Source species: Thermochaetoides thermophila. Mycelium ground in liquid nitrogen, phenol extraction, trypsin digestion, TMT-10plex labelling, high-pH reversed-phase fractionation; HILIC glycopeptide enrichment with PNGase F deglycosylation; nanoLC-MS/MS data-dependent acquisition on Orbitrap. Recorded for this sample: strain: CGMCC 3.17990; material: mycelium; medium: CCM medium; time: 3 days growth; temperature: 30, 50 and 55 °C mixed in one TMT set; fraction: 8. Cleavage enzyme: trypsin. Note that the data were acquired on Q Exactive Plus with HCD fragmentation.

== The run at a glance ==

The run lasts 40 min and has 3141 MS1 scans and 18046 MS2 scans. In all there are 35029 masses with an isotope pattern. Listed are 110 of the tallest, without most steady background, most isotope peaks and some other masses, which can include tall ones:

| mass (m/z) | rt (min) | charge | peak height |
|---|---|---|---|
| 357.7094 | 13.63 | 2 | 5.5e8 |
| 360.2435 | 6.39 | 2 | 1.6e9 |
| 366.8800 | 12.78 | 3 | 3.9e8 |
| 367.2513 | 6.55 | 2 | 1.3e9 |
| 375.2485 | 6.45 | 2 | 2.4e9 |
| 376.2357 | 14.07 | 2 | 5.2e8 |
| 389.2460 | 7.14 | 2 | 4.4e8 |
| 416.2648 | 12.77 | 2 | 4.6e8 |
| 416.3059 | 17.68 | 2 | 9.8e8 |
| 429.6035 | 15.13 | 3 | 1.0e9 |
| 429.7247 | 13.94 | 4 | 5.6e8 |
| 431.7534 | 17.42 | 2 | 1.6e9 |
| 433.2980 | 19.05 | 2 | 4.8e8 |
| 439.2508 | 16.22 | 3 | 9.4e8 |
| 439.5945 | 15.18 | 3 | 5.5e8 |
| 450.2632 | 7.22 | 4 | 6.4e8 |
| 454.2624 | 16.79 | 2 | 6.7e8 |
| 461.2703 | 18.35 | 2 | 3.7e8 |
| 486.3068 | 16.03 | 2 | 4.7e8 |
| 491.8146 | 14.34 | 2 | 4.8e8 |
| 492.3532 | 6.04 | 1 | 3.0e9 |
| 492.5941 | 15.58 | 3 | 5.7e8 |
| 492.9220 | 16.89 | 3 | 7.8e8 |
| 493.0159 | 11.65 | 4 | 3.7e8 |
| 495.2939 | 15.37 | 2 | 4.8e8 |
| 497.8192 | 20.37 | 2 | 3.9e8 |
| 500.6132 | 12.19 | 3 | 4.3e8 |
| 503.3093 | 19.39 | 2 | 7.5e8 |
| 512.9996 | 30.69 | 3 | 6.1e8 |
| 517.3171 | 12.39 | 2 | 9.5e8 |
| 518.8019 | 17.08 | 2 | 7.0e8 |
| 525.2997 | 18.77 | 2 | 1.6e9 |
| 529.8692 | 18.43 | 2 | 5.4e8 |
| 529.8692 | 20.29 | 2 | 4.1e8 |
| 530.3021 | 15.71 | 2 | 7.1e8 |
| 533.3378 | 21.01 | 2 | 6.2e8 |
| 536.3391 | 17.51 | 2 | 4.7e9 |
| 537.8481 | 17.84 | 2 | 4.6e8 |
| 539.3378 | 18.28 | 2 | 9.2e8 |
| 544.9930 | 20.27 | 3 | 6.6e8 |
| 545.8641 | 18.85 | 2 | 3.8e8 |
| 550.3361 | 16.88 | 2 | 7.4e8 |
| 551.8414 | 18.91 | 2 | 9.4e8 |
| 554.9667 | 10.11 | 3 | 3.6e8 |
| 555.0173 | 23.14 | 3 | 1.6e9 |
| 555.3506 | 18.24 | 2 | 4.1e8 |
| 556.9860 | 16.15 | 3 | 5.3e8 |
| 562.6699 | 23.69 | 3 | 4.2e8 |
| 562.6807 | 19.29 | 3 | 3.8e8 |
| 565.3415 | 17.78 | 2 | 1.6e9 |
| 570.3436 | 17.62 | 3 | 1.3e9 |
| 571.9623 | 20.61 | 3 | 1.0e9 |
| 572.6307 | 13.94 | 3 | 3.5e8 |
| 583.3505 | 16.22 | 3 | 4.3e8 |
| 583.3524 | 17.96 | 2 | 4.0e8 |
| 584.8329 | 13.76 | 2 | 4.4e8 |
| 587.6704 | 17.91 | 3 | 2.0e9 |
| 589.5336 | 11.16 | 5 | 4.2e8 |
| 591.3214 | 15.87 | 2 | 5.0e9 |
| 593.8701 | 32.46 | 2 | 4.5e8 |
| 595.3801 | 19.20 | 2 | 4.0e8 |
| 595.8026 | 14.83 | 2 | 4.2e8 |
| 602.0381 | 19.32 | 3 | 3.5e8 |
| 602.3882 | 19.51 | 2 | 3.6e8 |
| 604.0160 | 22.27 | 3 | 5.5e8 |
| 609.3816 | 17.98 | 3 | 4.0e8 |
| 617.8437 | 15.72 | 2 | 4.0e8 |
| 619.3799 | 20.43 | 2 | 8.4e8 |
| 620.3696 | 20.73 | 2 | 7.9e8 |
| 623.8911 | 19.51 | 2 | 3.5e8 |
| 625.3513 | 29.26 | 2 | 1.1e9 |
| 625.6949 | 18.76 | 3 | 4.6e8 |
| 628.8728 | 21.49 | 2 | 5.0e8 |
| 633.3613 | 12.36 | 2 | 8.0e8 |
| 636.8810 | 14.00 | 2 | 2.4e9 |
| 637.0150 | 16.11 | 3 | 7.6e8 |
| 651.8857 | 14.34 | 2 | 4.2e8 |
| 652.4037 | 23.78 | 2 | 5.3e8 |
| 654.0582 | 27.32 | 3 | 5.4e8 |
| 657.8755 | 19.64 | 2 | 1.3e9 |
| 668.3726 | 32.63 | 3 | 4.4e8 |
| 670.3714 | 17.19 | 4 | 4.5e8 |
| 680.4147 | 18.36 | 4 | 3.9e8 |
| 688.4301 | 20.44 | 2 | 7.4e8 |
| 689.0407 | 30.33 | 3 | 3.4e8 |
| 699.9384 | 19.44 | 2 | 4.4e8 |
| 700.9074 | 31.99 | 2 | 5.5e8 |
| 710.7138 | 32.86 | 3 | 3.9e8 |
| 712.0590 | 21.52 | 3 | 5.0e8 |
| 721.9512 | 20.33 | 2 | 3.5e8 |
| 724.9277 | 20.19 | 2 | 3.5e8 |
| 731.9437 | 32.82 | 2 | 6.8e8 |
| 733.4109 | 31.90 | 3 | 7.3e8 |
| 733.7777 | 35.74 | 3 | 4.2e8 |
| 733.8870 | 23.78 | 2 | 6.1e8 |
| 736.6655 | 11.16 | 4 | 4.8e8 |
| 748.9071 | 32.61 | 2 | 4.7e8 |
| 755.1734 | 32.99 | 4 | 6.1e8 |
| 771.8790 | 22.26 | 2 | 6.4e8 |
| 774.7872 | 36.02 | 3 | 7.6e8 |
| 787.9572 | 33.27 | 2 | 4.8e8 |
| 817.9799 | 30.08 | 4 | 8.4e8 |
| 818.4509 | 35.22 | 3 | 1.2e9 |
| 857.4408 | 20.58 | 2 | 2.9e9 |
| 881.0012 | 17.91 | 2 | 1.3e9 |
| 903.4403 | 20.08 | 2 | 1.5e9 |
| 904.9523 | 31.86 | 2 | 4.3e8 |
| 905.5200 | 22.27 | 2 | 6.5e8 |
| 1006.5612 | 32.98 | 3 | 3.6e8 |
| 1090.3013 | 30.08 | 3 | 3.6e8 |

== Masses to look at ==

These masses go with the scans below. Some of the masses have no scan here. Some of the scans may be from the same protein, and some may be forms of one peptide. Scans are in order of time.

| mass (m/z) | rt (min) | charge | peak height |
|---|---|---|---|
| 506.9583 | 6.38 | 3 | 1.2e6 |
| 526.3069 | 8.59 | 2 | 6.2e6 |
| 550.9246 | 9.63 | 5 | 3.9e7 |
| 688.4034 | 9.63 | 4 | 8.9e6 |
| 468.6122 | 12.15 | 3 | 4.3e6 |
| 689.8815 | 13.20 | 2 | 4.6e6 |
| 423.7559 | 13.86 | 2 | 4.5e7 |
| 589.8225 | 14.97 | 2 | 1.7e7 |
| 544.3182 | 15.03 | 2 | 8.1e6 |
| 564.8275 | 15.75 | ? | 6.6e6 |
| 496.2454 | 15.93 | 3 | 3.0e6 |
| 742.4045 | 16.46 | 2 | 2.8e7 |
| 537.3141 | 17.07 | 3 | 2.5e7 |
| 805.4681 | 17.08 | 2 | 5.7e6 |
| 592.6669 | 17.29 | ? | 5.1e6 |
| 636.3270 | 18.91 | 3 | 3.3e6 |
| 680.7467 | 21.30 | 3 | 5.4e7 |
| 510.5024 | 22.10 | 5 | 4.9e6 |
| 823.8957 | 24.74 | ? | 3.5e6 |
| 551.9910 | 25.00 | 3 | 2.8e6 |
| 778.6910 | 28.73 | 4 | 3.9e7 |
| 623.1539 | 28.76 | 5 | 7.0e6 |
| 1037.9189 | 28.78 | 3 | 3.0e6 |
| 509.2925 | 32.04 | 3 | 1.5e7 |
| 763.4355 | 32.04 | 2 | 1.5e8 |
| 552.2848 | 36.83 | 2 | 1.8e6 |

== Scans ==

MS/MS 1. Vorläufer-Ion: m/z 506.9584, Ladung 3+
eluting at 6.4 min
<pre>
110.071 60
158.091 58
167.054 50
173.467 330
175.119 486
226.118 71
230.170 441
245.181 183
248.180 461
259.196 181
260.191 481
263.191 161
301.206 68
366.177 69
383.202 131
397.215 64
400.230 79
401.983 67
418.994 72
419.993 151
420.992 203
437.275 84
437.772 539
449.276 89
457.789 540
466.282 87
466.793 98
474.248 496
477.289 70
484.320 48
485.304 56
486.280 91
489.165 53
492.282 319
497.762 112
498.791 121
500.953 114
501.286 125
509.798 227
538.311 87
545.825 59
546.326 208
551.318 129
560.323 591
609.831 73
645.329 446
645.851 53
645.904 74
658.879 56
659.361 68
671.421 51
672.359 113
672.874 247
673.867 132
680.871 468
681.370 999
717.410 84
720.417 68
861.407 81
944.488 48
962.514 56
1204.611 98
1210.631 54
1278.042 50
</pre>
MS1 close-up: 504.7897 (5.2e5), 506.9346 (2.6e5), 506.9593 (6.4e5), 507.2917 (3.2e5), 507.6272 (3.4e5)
Marked peaks:
175.119	y1
400.230	y3
645.329	y6
861.407	y8
609.831	y9^2
301.206	b1
437.772	b4^2
466.282	b5^2
509.798	b6^2
560.323	b7^2
672.874	b9^2
158.091	y1-NH3
383.202	y3-NH3
551.318	b7-H2O^2
500.953	p-H2O^3
230.170	intact tag
501.286	p-H2O^3 13C
First choice: [TMT6plex]-AK[TMT6plex]TDGSTPQR
Confidence: almost certain, 99%
Protein: CRAL-TRIO domain-containing protein (CTHT_0037480, G0S7Y8, Chaetomium thermophilum)

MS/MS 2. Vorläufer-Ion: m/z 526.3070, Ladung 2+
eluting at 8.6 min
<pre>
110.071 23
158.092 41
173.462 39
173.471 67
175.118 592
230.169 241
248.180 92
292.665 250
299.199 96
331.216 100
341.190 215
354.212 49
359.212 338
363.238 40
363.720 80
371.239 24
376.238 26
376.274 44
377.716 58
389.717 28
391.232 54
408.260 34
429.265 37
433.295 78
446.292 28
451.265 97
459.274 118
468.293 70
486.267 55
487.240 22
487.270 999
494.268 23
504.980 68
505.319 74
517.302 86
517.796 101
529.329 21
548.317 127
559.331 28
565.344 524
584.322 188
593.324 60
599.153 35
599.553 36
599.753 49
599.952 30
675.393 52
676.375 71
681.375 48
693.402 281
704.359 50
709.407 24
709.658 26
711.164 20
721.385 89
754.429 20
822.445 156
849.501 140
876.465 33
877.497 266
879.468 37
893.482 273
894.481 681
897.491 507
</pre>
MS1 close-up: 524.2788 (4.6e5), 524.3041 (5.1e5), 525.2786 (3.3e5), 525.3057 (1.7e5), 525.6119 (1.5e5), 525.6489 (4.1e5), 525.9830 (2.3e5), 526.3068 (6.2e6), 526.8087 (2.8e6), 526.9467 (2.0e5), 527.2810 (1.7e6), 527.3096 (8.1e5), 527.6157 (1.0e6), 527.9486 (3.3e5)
Marked peaks:
175.118	y1
371.239	y3
468.293	y4
565.344	y5
693.402	y6
359.212	b1
487.270	b2
584.322	b3
681.375	b4
877.497	b6
158.092	y1-NH3
354.212	y3-NH3
451.265	y4-NH3
548.317	y5-NH3
676.375	y6-NH3
331.216	a1
459.274	a2
849.501	a6
517.302	p-H2O^2
517.796	p-NH3^2
391.232	internal-PPPV
230.169	intact tag
First choice: [TMT6plex]-EQPPPVR
Confidence: almost certain, 98%
Protein: C2H2-type domain-containing protein (CTHT_0049900, G0SBD8, Chaetomium thermophilum)

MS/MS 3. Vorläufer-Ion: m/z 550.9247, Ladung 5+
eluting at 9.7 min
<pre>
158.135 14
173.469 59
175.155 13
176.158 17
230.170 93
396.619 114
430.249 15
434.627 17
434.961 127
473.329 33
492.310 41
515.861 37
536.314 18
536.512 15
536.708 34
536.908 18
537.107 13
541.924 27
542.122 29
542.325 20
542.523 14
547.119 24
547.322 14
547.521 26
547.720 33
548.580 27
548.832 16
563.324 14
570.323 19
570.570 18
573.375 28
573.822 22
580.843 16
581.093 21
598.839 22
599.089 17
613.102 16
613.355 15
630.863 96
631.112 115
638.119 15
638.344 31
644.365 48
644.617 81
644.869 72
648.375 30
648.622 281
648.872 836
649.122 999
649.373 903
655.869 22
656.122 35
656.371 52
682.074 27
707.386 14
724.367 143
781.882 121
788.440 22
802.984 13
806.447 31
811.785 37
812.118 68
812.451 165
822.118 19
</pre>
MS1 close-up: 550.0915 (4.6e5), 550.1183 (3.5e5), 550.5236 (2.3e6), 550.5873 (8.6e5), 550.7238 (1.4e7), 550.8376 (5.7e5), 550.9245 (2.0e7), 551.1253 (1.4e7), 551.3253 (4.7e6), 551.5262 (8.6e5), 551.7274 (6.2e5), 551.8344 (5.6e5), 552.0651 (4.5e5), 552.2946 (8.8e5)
Marked peaks:
473.329	y2
396.619	y4^3
434.961	y5^3
492.310	y7^3
430.249	b2
573.822	b6^2
638.344	b7^2
724.367	b9^2
781.882	b10^2
547.119	p-H2O^5
547.322	p-NH3^5
230.170	intact tag
547.521	p-NH3^5 13C
547.720	p-NH3^5 13C2
First choice: [TMT6plex]-AEEK[TMT6plex]TEEGDDK[TMT6plex]K[TMT6plex]PK[TMT6plex] at M+1
Confidence: about even, 50%
Protein: Heat shock protein hsp90-like protein (CTHT_0068330, G0SH15, Chaetomium thermophilum), if the peptide is right

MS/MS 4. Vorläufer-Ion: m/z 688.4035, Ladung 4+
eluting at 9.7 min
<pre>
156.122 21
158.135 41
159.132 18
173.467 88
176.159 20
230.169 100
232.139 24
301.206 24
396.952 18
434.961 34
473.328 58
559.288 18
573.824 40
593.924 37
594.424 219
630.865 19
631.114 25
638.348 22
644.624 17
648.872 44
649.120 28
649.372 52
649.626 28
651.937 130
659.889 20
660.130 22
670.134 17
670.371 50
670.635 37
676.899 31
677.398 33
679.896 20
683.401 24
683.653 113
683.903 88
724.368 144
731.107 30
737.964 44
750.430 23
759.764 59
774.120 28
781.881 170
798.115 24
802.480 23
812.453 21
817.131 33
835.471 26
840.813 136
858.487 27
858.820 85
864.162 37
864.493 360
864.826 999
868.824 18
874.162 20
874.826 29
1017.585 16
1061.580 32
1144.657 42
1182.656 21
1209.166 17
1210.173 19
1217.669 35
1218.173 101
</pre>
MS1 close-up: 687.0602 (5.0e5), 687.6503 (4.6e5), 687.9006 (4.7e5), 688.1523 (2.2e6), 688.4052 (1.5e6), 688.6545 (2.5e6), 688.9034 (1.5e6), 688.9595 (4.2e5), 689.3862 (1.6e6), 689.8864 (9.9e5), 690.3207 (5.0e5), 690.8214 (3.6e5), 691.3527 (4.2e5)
Marked peaks:
473.328	y2
594.424	y4^2
651.937	y5^2
434.961	y5^3
737.964	y7^2
802.480	y8^2
731.107	y11^3
774.120	y12^3
817.131	y13^3
301.206	b1
559.288	b3
573.824	b6^2
638.348	b7^2
724.368	b9^2
781.881	b10^2
759.764	b12^3
858.487	y9-NH3^2
683.653	p-H2O^4
230.169	intact tag
683.903	p-H2O^4 13C
First choice: [TMT6plex]-AEEK[TMT6plex]TEEGDDK[TMT6plex]K[TMT6plex]PK[TMT6plex] at M+1
Confidence: almost certain, 99%
Protein: Heat shock protein hsp90-like protein (CTHT_0068330, G0SH15, Chaetomium thermophilum)

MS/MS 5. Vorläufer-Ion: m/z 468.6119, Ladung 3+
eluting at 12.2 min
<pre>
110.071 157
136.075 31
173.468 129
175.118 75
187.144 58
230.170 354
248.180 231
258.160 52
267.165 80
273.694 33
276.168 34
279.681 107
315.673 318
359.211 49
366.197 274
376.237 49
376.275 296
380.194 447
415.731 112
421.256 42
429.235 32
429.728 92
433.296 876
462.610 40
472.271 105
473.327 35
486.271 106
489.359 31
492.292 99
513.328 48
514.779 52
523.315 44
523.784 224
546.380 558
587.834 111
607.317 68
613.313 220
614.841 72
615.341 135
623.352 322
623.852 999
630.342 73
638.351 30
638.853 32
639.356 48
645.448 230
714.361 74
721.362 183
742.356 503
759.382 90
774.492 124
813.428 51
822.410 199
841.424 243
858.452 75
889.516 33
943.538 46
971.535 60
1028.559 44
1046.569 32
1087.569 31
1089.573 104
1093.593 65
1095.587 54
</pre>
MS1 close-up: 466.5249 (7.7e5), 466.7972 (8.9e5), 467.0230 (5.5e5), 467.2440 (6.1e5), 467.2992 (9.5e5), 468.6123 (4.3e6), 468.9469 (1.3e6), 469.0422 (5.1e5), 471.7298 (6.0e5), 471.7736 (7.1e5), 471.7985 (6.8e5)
Marked peaks:
376.275	y1
433.296	y2
546.380	y3
273.694	y3^2
645.448	y4
774.492	y5
889.516	y6
523.315	y7^2
359.211	b1
258.160	b2^2
630.342	b3
315.673	b3^2
759.382	b4
380.194	b4^2
858.452	b5
429.728	b5^2
971.535	b6
486.271	b6^2
1028.559	b7
514.779	b7^2
613.313	b3-NH3
742.356	b4-NH3
841.424	b5-NH3
943.538	a6
462.610	p-H2O^3
230.170	intact tag
First choice: [TMT6plex]-ERDEVLGK[TMT6plex]
Confidence: almost certain, 99%
Protein: Mediator of RNA polymerase II transcription subunit 21 (CTHT_0029550, G0S8E0, Chaetomium thermophilum)

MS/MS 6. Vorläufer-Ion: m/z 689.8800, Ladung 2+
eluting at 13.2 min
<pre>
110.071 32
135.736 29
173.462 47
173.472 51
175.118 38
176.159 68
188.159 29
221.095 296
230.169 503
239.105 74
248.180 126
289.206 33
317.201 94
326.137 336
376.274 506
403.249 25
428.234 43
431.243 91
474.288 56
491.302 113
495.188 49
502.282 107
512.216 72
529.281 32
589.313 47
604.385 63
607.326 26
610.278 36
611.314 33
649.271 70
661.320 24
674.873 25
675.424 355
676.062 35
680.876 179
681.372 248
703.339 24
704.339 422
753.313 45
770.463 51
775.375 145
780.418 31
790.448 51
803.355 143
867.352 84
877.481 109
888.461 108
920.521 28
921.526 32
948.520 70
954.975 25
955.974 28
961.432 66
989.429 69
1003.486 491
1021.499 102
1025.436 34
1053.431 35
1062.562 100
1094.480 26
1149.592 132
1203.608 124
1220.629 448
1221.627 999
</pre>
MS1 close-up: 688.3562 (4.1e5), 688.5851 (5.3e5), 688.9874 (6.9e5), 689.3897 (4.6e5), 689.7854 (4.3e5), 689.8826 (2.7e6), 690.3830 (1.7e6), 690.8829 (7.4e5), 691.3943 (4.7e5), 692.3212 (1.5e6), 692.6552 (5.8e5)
Marked peaks:
376.274	y1
491.302	y2
604.385	y3
675.424	y4
790.448	y5
877.481	y6
948.520	y7
1062.562	y8
317.201	b1
431.243	b2
502.282	b3
589.313	b4
704.339	b5
775.375	b6
888.461	b7
1003.486	b8
289.206	a1
403.249	a2
474.288	a3
680.876	p-H2O^2
681.372	p-NH3^2
230.169	intact tag
First choice: [TMT6plex]-SNASDALDK[TMT6plex]
Confidence: almost certain, 99%
Protein: Heat shock protein hsp90-like protein (CTHT_0068330, G0SH15, Chaetomium thermophilum)

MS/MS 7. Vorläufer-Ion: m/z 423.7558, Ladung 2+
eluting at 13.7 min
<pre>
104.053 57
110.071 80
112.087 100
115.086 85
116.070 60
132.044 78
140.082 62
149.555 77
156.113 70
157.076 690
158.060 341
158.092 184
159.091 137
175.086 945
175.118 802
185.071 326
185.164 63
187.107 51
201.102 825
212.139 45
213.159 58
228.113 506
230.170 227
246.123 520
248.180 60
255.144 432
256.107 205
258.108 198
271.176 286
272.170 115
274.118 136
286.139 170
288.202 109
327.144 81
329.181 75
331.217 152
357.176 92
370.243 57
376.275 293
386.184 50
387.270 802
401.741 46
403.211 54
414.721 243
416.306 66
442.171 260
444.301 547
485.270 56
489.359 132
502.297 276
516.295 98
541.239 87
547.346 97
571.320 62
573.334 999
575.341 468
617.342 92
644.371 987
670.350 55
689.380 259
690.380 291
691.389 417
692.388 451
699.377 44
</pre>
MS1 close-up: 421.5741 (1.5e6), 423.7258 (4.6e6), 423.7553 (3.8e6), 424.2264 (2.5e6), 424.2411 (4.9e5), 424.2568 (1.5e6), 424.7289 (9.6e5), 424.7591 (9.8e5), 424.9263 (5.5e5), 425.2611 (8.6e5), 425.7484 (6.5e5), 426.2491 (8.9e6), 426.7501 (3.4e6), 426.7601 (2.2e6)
Marked peaks: nothing assigned
First choice: not identified

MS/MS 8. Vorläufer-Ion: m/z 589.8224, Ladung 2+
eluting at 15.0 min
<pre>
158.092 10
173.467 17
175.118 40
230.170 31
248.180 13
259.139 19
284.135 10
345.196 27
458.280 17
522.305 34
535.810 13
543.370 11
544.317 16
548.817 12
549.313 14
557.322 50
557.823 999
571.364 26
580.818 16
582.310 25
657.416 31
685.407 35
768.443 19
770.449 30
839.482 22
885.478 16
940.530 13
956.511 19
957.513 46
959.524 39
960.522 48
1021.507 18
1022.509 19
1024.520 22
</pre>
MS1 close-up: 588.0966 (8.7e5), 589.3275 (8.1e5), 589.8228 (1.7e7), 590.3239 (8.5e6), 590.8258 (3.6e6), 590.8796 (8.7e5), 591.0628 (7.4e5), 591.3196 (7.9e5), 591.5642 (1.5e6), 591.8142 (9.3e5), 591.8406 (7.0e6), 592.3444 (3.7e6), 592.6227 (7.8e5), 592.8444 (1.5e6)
Marked peaks:
175.118	y1
345.196	b1
458.280	b2
571.364	b3
685.407	b4
158.092	y1-NH3
259.139	y2-NH3
770.449	y7-CH4SO
768.443	b5-CH4SO
839.482	b6-CH4SO
940.530	b7-CH4SO
543.370	a3
657.416	a4
557.823	p-CH4SO^2
580.818	p-H2O^2
230.170	intact tag
First choice: [TMT6plex]-DLINM[Oxidation]ATR
Confidence: highly likely, 90%
Protein: rRNA 2'-O-methyltransferase fibrillarin (CTHT_0067980, G0SGY2, Chaetomium thermophilum)

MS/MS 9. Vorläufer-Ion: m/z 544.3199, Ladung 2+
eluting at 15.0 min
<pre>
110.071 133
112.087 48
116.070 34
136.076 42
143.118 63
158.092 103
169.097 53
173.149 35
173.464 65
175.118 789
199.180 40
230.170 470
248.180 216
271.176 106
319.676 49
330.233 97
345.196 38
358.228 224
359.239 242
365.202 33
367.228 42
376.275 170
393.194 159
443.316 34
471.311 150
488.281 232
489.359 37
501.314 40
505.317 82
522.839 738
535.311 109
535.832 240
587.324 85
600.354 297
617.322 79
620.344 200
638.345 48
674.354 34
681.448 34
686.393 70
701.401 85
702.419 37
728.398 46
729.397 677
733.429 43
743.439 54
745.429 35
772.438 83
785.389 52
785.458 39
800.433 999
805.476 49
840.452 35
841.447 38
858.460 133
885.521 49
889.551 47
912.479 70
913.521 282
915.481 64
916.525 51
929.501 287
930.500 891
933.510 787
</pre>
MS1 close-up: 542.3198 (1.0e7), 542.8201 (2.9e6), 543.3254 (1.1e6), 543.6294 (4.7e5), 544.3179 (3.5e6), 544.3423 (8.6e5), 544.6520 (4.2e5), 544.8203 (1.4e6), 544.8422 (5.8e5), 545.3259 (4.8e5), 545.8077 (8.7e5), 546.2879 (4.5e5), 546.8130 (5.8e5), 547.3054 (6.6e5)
Marked peaks:
175.118	y1
359.239	y3
488.281	y4
617.322	y5
358.228	b1
471.311	b2
600.354	b3
729.397	b4
800.433	b5
913.521	b6
158.092	y1-NH3
271.176	y2-NH3
330.233	a1
443.316	a2
701.401	a4
772.438	a5
885.521	a6
535.311	p-H2O^2
112.087	immonium R-NH3
230.170	intact tag
First choice: [TMT6plex]-QLEEAIR
Confidence: almost certain, 99%
Protein: Putative sequence-specific DNA binding protein (CTHT_0022340, G0S429, Chaetomium thermophilum)

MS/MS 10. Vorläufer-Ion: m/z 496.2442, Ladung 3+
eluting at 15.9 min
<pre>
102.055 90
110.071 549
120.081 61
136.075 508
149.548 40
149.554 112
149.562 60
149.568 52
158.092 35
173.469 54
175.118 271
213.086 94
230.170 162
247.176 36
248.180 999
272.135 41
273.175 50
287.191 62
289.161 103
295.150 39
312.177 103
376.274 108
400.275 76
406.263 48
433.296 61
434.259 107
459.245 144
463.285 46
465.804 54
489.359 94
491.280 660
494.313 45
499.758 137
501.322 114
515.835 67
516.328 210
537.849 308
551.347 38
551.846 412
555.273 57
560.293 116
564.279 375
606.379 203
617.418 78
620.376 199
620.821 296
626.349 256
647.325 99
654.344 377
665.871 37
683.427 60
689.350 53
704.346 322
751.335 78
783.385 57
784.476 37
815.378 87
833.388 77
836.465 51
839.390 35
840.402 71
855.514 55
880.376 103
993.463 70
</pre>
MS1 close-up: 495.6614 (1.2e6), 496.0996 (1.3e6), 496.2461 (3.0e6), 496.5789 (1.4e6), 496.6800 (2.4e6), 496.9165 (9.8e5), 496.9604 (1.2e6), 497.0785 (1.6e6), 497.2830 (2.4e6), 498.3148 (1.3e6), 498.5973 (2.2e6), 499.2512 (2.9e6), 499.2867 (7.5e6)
Marked peaks:
175.118	y1
312.177	y2
459.245	y3
560.293	y4
647.325	y5
704.346	y6
833.388	y7
287.191	b1
434.259	b2
491.280	b3
654.344	b4
783.385	b5
840.402	b6
158.092	y1-NH3
295.150	y2-NH3
272.135	y4-NH3^2
815.378	y7-H2O
406.263	a2
463.285	a3
626.349	a4
102.055	immonium E
110.071	immonium H
120.081	immonium F
136.075	immonium Y
230.170	intact tag
First choice: [TMT6plex]-GFGYEGSTFHR
Confidence: almost certain, 99%
Protein: Peptidyl-prolyl cis-trans isomerase (CTHT_0027920, G0S7F1, Chaetomium thermophilum)

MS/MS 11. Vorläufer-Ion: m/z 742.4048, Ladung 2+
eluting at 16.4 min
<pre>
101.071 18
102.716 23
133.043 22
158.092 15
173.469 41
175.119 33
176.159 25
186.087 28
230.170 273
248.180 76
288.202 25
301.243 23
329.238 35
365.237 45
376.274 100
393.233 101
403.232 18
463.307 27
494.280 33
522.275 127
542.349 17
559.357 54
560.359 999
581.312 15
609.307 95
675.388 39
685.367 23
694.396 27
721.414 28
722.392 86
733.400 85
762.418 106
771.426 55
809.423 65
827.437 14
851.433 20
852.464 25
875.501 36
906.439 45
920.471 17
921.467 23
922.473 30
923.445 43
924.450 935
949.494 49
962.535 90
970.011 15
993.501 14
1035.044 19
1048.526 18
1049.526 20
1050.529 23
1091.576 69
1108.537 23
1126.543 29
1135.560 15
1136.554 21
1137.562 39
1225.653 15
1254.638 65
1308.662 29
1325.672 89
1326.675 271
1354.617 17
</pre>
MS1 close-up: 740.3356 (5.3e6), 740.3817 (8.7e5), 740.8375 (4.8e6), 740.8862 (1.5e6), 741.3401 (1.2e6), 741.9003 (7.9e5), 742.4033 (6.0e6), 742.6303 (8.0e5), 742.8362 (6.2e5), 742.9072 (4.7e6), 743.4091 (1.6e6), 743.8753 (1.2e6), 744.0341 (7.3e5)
Marked peaks:
376.274	y1
463.307	y2
560.359	y3
675.388	y4
762.418	y5
875.501	y6
962.535	y7
1091.576	y8
393.233	b1
522.275	b2
609.307	b3
722.392	b4
809.423	b5
924.450	b6
1108.537	b8
542.349	y3-H2O
906.439	b6-H2O
365.237	a1
494.280	a2
581.312	a3
694.396	a4
733.400	p-H2O^2
230.170	intact tag
First choice: [TMT6plex]-YESLSDPSK[TMT6plex]
Confidence: almost certain, 99%
Protein: Heat shock protein hsp90-like protein (CTHT_0068330, G0SH15, Chaetomium thermophilum)

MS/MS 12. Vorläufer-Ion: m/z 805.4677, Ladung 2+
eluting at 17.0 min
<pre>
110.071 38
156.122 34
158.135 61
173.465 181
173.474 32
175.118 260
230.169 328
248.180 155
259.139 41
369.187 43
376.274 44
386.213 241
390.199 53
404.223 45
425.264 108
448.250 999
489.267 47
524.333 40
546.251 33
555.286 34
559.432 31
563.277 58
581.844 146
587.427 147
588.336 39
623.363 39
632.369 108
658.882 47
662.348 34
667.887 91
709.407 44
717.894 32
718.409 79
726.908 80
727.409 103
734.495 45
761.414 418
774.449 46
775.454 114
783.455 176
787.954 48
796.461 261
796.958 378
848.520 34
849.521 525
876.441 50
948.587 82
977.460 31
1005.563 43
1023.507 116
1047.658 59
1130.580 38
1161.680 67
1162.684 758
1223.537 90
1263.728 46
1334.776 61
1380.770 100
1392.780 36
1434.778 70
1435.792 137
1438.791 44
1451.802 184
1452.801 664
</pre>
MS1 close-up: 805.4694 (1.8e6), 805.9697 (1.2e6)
Marked peaks:
175.118	y1
448.250	y4
563.277	y5
662.348	y6
761.414	y7
876.441	y8
1023.507	y9
587.427	b1
734.495	b2
849.521	b3
948.587	b4
1047.658	b5
524.333	b5^2
1162.684	b6
581.844	b6^2
1263.728	b7
632.369	b7^2
1334.776	b8
667.887	b8^2
718.409	b9^2
259.139	y2-NH3
546.251	y5-NH3
623.363	b7-H2O^2
658.882	b8-H2O^2
709.407	b9-H2O^2
559.432	a1
796.461	p-H2O^2
796.958	p-NH3^2
230.169	intact tag
First choice: [TMT6plex]-K[TMT6plex]FDVVDTATR
Confidence: almost certain, 99%
Protein: MYND-type domain-containing protein (CTHT_0018760, G0S2W8, Chaetomium thermophilum)

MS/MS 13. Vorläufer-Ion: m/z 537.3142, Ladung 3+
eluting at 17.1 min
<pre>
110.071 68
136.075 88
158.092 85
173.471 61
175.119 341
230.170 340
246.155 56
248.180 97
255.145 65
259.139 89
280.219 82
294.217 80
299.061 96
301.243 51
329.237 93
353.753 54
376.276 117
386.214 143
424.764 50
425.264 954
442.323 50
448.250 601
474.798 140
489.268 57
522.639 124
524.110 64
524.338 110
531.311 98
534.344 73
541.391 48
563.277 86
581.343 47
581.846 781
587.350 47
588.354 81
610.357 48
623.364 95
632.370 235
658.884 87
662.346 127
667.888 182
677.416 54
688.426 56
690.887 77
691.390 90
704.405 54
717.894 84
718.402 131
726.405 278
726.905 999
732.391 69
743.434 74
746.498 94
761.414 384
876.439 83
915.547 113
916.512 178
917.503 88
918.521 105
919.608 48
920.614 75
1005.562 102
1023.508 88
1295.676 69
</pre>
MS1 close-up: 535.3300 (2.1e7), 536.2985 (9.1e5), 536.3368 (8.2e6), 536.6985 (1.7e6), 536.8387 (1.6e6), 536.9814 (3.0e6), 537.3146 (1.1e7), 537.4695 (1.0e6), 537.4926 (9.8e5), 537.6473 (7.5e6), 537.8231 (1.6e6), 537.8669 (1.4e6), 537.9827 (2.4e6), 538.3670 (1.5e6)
Same neutral mass as scan 12, in a different charge state and at about the same time. The peaks in common include that scan's b8^2, y1, y4, y5, y6, y7, y8 and y9.
Marked peaks:
175.119	y1
448.250	y4
563.277	y5
662.346	y6
761.414	y7
876.439	y8
1023.508	y9
294.217	b1^2
425.264	b3^2
474.798	b4^2
524.338	b5^2
581.846	b6^2
632.370	b7^2
667.888	b8^2
158.092	y1-NH3
259.139	y2-NH3
623.364	b7-H2O^2
658.884	b8-H2O^2
531.311	p-H2O^3
230.170	intact tag
First choice: [TMT6plex]-K[TMT6plex]FDVVDTATR
Confidence: almost certain, 99%
Protein: MYND-type domain-containing protein (CTHT_0018760, G0S2W8, Chaetomium thermophilum)

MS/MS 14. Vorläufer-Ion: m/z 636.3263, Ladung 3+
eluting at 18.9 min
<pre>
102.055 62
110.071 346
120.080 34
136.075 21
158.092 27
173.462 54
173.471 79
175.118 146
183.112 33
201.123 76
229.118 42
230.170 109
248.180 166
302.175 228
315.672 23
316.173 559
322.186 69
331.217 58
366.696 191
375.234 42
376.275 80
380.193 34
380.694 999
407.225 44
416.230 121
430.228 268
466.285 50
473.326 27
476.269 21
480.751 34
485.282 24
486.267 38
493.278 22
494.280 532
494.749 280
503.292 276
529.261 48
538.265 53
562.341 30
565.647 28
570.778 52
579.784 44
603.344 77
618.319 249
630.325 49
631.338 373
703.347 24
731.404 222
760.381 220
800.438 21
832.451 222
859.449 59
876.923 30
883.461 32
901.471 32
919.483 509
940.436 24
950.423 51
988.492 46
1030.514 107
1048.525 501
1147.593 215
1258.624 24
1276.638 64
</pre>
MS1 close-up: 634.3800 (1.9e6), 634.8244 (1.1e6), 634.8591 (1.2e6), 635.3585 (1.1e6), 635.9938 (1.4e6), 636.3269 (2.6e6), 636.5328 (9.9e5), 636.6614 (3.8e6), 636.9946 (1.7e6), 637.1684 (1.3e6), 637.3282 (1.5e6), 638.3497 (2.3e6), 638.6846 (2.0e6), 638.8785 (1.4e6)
Marked peaks:
175.118	y1
375.234	y3
503.292	y4
618.319	y5
731.404	y6
832.451	y7
919.483	y8
1048.525	y9
1147.593	y10
1276.638	y11
331.217	b1
494.280	b2
631.338	b3
316.173	b3^2
760.381	b4
380.694	b4^2
859.449	b5
430.228	b5^2
988.492	b6
494.749	b6^2
538.265	b7^2
158.092	y1-NH3
485.282	y4-H2O
486.267	y4-NH3
901.471	y8-H2O
1030.514	y9-H2O
1258.624	y11-H2O
476.269	b2-H2O
529.261	b7-H2O^2
579.784	b8-H2O^2
466.285	a2
603.344	a3
630.325	p-H2O^3
183.112	internal-TV-H2O
201.123	internal-TV
229.118	internal-EV
102.055	immonium E
110.071	immonium H
136.075	immonium Y
230.170	intact tag
First choice: [TMT6plex]-TYHEVESTLDQTVR
Confidence: almost certain, 99%
Protein: Protein BCP1 (CTHT_0034510, G0S6D3, Chaetomium thermophilum)

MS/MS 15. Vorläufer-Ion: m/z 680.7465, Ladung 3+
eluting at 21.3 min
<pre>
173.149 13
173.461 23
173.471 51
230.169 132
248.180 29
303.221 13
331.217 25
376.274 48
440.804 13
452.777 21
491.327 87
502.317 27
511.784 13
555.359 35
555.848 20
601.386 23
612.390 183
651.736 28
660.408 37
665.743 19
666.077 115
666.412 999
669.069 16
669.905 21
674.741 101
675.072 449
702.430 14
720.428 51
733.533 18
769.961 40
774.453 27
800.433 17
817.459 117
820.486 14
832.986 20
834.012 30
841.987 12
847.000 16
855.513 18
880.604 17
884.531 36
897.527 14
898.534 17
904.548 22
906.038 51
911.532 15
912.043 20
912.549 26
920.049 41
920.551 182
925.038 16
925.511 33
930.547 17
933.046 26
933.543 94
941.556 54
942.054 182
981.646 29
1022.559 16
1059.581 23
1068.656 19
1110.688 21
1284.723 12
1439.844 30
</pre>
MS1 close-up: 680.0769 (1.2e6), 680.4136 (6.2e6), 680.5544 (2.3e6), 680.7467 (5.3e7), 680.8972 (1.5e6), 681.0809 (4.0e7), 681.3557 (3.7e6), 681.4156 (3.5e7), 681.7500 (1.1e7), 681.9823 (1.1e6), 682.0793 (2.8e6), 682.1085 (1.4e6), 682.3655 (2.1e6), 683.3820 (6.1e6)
Marked peaks:
376.274	y1
733.533	y2
1110.688	y5
555.848	y5^2
612.390	y6^2
669.905	y7^2
911.532	b6-H2O
1059.581	b7-NH3
674.741	p-NH3^3
230.169	intact tag
675.072	p-NH3^3 13C
First choice: [TMT6plex]-RAPFDLFETK[TMT6plex]K[TMT6plex] at M+1
Confidence: more likely than not, 70%
Protein: Heat shock protein hsp90-like protein (CTHT_0068330, G0SH15, Chaetomium thermophilum), if the peptide is right

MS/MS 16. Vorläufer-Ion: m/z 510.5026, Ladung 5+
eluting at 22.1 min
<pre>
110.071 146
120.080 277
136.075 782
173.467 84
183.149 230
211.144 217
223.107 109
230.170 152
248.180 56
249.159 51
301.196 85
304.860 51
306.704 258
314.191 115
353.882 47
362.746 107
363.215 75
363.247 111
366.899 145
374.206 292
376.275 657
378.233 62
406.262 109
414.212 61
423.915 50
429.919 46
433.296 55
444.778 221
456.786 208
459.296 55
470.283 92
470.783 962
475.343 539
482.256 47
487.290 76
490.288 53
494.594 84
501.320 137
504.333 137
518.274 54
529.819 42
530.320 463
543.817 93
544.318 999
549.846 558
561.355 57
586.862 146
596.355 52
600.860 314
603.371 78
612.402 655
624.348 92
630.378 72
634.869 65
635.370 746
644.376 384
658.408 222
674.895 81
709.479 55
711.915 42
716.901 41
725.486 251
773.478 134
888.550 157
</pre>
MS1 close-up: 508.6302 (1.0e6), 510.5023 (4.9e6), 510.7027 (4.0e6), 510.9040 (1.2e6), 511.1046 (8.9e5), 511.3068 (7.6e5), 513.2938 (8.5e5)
Marked peaks:
376.275	y1
475.343	y2
612.402	y3
306.704	y3^2
725.486	y4
363.247	y4^2
888.550	y5
444.778	y5^2
501.320	y6^2
549.846	y7^2
366.899	y7^3
674.895	y9^2
362.746	b2^2
406.262	b3^2
470.783	b4^2
314.191	b4^3
544.318	b5^2
363.215	b5^3
600.860	b6^2
644.376	b7^2
429.919	b7^3
635.370	b7-H2O^2
716.901	b8-H2O^2
183.149	internal-PI-CO
211.144	internal-PI
374.206	internal-YPI
414.212	internal-YLH
487.290	internal-PIYL
624.348	internal-PIYLH
110.071	immonium H
120.080	immonium F
136.075	immonium Y
230.170	intact tag
First choice: [TMT6plex]-K[TMT6plex]HSEFISYPIYLHVK[TMT6plex]
Confidence: almost certain, 99%
Protein: Heat shock protein hsp90-like protein (CTHT_0068330, G0SH15, Chaetomium thermophilum)
Likely interfering peptide: [TMT6plex]-M[Oxidation]ILIGPPGAGK[TMT6plex] (3+), giving y2 433.296, b2 490.288, y3 504.333, y4 561.355, b3 603.371, y5 658.408, b5 773.478

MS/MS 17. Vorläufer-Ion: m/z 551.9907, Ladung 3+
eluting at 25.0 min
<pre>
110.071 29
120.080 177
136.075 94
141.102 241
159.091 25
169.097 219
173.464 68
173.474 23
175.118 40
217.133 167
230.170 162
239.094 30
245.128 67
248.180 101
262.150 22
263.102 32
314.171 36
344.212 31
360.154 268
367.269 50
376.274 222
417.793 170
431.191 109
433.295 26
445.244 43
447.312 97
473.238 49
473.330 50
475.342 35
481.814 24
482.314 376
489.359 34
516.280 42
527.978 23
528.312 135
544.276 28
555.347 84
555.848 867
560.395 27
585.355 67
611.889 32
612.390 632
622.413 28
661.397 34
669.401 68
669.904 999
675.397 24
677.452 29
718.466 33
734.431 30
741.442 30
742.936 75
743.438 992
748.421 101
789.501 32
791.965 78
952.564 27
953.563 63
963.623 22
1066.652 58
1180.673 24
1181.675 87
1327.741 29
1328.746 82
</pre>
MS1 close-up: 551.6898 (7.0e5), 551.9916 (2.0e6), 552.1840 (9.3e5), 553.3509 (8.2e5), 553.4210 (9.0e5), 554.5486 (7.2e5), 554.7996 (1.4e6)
Marked peaks:
376.274	y1
367.269	y2^2
417.793	y3^2
963.623	y4
482.314	y4^2
555.848	y5^2
612.390	y6^2
669.904	y7^2
743.438	y8^2
791.965	y9^2
528.312	y9^3
169.097	b2
431.191	b4
544.276	b5
734.431	y8-H2O^2
141.102	a2
516.280	a5
217.133	internal-PF-CO
245.128	internal-PF
263.102	internal-FD
360.154	internal-PFD
473.238	internal-PFDL
120.080	immonium F
230.170	intact tag
First choice: APFDLFETK[TMT6plex]K[TMT6plex]
Confidence: almost certain, 99%
Protein: Heat shock protein hsp90-like protein (CTHT_0068330, G0SH15, Chaetomium thermophilum)

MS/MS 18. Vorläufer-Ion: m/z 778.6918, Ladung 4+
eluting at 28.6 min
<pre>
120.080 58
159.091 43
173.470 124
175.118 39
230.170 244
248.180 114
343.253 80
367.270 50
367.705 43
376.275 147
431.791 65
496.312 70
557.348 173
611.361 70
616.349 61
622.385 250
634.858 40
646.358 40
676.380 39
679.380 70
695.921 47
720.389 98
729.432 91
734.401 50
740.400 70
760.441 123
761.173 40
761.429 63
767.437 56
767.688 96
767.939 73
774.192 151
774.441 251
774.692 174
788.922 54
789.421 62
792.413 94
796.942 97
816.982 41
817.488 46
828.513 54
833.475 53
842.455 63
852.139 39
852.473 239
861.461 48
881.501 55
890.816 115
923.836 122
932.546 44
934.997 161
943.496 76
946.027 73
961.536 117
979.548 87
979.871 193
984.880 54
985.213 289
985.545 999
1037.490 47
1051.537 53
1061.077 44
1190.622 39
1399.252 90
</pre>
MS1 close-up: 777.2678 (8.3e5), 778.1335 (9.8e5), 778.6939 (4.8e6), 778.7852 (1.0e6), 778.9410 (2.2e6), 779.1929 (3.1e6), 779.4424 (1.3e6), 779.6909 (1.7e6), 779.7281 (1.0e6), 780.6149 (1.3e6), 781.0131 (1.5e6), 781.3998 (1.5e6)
Marked peaks:
376.275	y1
367.270	y2^2
431.791	y3^2
496.312	y4^2
611.361	y6^2
740.400	y8^2
796.942	y9^2
861.461	y10^2
934.997	y11^2
852.473	y15^3
890.816	y16^3
923.836	y17^3
343.253	b1
557.348	b3
622.385	b7^2
695.921	b8^2
760.441	b9^2
816.982	b10^2
881.501	b11^2
946.027	b12^2
1061.077	b14^2
774.192	p-H2O^4
774.441	p-NH3^4
616.349	internal-EEK[TMT6plex]
120.080	immonium F
230.170	intact tag
774.692	p-NH3^4 13C
817.488	b10^2 13C
First choice: [TMT6plex]-LVDITK[TMT6plex]DFEIEETEEEK[TMT6plex]K[TMT6plex]
Confidence: almost certain, 99%
Protein: Heat shock protein hsp90-like protein (CTHT_0068330, G0SH15, Chaetomium thermophilum)

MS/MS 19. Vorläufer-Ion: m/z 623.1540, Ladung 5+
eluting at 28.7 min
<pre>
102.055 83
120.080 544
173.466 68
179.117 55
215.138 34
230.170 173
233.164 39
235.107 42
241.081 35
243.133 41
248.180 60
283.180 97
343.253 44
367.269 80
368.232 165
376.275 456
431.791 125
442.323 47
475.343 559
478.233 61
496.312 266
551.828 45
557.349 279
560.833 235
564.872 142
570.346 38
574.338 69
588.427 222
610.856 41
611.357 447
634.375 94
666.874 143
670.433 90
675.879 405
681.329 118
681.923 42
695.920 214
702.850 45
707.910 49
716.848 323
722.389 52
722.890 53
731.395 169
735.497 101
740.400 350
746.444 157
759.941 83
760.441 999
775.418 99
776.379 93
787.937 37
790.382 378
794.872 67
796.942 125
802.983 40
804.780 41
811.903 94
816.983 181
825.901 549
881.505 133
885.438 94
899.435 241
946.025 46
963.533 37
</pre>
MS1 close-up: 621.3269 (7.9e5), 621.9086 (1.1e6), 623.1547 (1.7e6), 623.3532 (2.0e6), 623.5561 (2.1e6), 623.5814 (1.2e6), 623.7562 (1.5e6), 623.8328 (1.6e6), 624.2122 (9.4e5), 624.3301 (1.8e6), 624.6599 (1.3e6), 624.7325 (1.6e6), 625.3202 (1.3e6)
The same neutral mass as scan 18, at another charge and at about the same time. The peaks in common include that scan's b12^2, y1, y2^2, y3^2, y4^2, y6^2, y8^2 and y9^2.
Marked peaks:
376.275	y1
367.269	y2^2
431.791	y3^2
496.312	y4^2
560.833	y5^2
611.357	y6^2
675.879	y7^2
740.400	y8^2
796.942	y9^2
343.253	b1
442.323	b2
557.349	b3
670.433	b4
564.872	b6^2
695.920	b8^2
760.441	b9^2
816.983	b10^2
881.505	b11^2
946.025	b12^2
551.828	y5-H2O^2
666.874	y7-H2O^2
731.395	y8-H2O^2
787.937	y9-H2O^2
215.138	internal-IT
243.133	internal-EI
574.338	internal-TK[TMT6plex]D
102.055	immonium E
120.080	immonium F
230.170	intact tag
First choice: [TMT6plex]-LVDITK[TMT6plex]DFEIEETEEEK[TMT6plex]K[TMT6plex]
Confidence: almost certain, 99%
Protein: Heat shock protein hsp90-like protein (CTHT_0068330, G0SH15, Chaetomium thermophilum)

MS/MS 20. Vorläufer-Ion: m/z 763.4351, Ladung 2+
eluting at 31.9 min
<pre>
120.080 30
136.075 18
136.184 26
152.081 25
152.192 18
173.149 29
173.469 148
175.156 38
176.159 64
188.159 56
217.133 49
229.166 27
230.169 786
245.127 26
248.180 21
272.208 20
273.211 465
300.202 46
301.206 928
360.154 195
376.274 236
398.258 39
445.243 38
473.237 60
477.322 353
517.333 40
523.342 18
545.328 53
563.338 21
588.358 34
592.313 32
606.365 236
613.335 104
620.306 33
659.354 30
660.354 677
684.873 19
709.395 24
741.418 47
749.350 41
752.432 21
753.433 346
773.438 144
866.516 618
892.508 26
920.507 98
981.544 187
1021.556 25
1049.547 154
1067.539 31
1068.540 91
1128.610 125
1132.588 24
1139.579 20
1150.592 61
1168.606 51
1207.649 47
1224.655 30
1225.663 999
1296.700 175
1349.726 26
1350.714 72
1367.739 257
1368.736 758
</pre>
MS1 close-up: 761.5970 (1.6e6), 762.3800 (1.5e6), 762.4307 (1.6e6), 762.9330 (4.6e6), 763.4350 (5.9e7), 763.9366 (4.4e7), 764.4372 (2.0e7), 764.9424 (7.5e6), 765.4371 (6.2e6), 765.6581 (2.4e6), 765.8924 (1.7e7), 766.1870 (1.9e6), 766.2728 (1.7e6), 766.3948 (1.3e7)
Marked peaks:
376.274	y1
477.322	y2
606.365	y3
753.433	y4
866.516	y5
981.544	y6
1128.610	y7
1225.663	y8
613.335	y8^2
301.206	b1
398.258	b2
545.328	b3
660.354	b4
773.438	b5
920.507	b6
1049.547	b7
1150.592	b8
588.358	y3-H2O
1207.649	y8-H2O
1132.588	b8-H2O
273.211	a1
517.333	a3
892.508	a6
1021.556	a7
217.133	internal-PF-CO
245.127	internal-PF
360.154	internal-PFD
473.237	internal-PFDL
620.306	internal-PFDLF
749.350	internal-PFDLFE
120.080	immonium F
230.169	intact tag
First choice: [TMT6plex]-APFDLFETK[TMT6plex]
Confidence: almost certain, 99%
Protein: Heat shock protein hsp90-like protein (CTHT_0068330, G0SH15, Chaetomium thermophilum)

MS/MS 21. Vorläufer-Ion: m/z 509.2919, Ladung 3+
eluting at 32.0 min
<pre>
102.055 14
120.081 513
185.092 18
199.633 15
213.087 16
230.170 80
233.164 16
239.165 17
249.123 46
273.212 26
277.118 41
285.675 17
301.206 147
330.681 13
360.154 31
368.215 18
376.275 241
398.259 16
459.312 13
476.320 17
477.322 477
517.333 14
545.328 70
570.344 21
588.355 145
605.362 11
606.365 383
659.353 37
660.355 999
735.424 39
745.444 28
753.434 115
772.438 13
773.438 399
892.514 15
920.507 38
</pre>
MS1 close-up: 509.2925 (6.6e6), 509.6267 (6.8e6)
Same neutral mass as scan 20, at another charge and at about the same time. Recurring here: that scan's b3, b4, b5, b6, y1, y2, y3 and y4.
Marked peaks:
376.275	y1
477.322	y2
239.165	y2^2
606.365	y3
753.434	y4
301.206	b1
398.259	b2
545.328	b3
660.355	b4
773.438	b5
920.507	b6
459.312	y2-H2O
588.355	y3-H2O
735.424	y4-H2O
368.215	y4-H2O^2
273.212	a1
517.333	a3
745.444	a5
892.514	a6
249.123	internal-FE-CO
277.118	internal-FE
360.154	internal-PFD
102.055	immonium E
120.081	immonium F
230.170	intact tag
First choice: [TMT6plex]-APFDLFETK[TMT6plex]
Confidence: almost certain, 99%
Protein: Heat shock protein hsp90-like protein (CTHT_0068330, G0SH15, Chaetomium thermophilum)

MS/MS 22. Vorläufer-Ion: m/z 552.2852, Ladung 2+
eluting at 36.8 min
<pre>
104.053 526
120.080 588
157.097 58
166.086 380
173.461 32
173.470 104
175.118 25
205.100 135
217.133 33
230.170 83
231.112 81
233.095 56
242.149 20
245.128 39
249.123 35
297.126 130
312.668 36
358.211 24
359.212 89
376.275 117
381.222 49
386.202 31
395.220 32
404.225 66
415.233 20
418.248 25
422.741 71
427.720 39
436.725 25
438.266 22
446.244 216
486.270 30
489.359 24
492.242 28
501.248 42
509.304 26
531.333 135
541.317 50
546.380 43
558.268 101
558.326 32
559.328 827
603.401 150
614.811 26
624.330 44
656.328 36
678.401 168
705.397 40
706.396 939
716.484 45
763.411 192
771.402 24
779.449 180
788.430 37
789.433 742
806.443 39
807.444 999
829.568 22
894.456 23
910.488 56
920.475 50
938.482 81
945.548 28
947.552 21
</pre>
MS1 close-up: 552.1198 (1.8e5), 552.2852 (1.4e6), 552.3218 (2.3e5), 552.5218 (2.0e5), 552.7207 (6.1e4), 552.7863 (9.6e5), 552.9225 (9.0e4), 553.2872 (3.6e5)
Marked peaks:
166.086	y1
297.126	y2
359.212	b1
446.244	b2
559.328	b3
706.396	b4
807.444	b5
938.482	b6
541.317	b3-H2O
789.433	b5-H2O
920.475	b6-H2O
418.248	a2
531.333	a3
678.401	a4
779.449	a5
910.488	a6
205.100	internal-TM-CO
231.112	internal-FT-H2O
233.095	internal-TM
249.123	internal-FT
104.053	immonium M
120.080	immonium F
230.170	intact tag
First choice: [TMT6plex]-ESLFTMF
Confidence: almost certain, 99%
Protein: MYND-type domain-containing protein (CTHT_0018760, G0S2W8, Chaetomium thermophilum)

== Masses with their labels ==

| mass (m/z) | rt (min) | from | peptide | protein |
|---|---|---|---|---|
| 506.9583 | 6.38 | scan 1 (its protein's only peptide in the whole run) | [TMT6plex]-AK[TMT6plex]TDGSTPQR | CRAL-TRIO domain-containing protein (G0S7Y8) (rests on one peptide) |
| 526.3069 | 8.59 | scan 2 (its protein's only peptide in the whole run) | [TMT6plex]-EQPPPVR | C2H2-type domain-containing protein (G0SBD8) (rests on one peptide) |
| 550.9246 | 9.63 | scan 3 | [TMT6plex]-AEEK[TMT6plex]TEEGDDK[TMT6plex]K[TMT6plex]PK[TMT6plex] at M+1 (uncertain) | Heat shock protein hsp90-like protein (G0SH15), if the peptide is right |
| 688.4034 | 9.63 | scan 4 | [TMT6plex]-AEEK[TMT6plex]TEEGDDK[TMT6plex]K[TMT6plex]PK[TMT6plex] at M+1 | Heat shock protein hsp90-like protein (G0SH15) |
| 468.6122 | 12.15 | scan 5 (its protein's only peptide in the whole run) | [TMT6plex]-ERDEVLGK[TMT6plex] | Mediator of RNA polymerase II transcription subunit 21 (G0S8E0) (rests on one peptide) |
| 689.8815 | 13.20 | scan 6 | [TMT6plex]-SNASDALDK[TMT6plex] | Heat shock protein hsp90-like protein (G0SH15) |
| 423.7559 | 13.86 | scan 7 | unknown | - |
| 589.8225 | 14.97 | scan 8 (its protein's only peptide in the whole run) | [TMT6plex]-DLINM[Oxidation]ATR | rRNA 2'-O-methyltransferase fibrillarin (G0SGY2) (rests on one peptide) |
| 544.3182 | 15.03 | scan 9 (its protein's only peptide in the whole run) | [TMT6plex]-QLEEAIR | Putative sequence-specific DNA binding protein (G0S429) (rests on one peptide) |
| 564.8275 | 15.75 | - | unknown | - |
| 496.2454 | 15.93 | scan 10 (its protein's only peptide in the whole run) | [TMT6plex]-GFGYEGSTFHR | Peptidyl-prolyl cis-trans isomerase (G0S7F1) (rests on one peptide) |
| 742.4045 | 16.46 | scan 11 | [TMT6plex]-YESLSDPSK[TMT6plex] | Heat shock protein hsp90-like protein (G0SH15) |
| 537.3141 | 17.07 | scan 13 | [TMT6plex]-K[TMT6plex]FDVVDTATR | MYND-type domain-containing protein (G0S2W8) |
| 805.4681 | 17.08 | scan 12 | [TMT6plex]-K[TMT6plex]FDVVDTATR | MYND-type domain-containing protein (G0S2W8) |
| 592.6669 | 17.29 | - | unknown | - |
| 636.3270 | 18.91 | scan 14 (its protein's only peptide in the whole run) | [TMT6plex]-TYHEVESTLDQTVR | Protein BCP1 (G0S6D3) (rests on one peptide) |
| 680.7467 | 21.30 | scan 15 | [TMT6plex]-RAPFDLFETK[TMT6plex]K[TMT6plex] at M+1 (uncertain) | Heat shock protein hsp90-like protein (G0SH15), if the peptide is right |
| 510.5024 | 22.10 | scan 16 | [TMT6plex]-K[TMT6plex]HSEFISYPIYLHVK[TMT6plex] | Heat shock protein hsp90-like protein (G0SH15) |
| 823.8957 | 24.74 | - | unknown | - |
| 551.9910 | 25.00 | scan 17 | APFDLFETK[TMT6plex]K[TMT6plex] | Heat shock protein hsp90-like protein (G0SH15) |
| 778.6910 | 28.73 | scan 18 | [TMT6plex]-LVDITK[TMT6plex]DFEIEETEEEK[TMT6plex]K[TMT6plex] | Heat shock protein hsp90-like protein (G0SH15) |
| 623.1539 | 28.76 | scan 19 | [TMT6plex]-LVDITK[TMT6plex]DFEIEETEEEK[TMT6plex]K[TMT6plex] | Heat shock protein hsp90-like protein (G0SH15) |
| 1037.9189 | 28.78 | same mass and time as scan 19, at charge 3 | [TMT6plex]-LVDITK[TMT6plex]DFEIEETEEEK[TMT6plex]K[TMT6plex] | Heat shock protein hsp90-like protein (G0SH15) |
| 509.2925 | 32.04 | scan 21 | [TMT6plex]-APFDLFETK[TMT6plex] | Heat shock protein hsp90-like protein (G0SH15) |
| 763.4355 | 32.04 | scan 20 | [TMT6plex]-APFDLFETK[TMT6plex] | Heat shock protein hsp90-like protein (G0SH15) |
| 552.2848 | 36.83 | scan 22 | [TMT6plex]-ESLFTMF | MYND-type domain-containing protein (G0S2W8) |

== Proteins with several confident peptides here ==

- Scans 4, 6, 11, 16, 17, 18, 19, 20 and 21: 7 peptides of Heat shock protein hsp90-like protein (CTHT_0068330, G0SH15, Chaetomium thermophilum). These scans cover residues 37-45, 48-56, 197-211, 227-240, 328-337 and 522-539 of its 709 residues. Scans 3 and 15 may belong here too.
- Scans 12, 13 and 22: 2 peptides of MYND-type domain-containing protein (CTHT_0018760, G0S2W8, Chaetomium thermophilum). These scans cover residues 359-368 and 984-990 of its 1298 residues.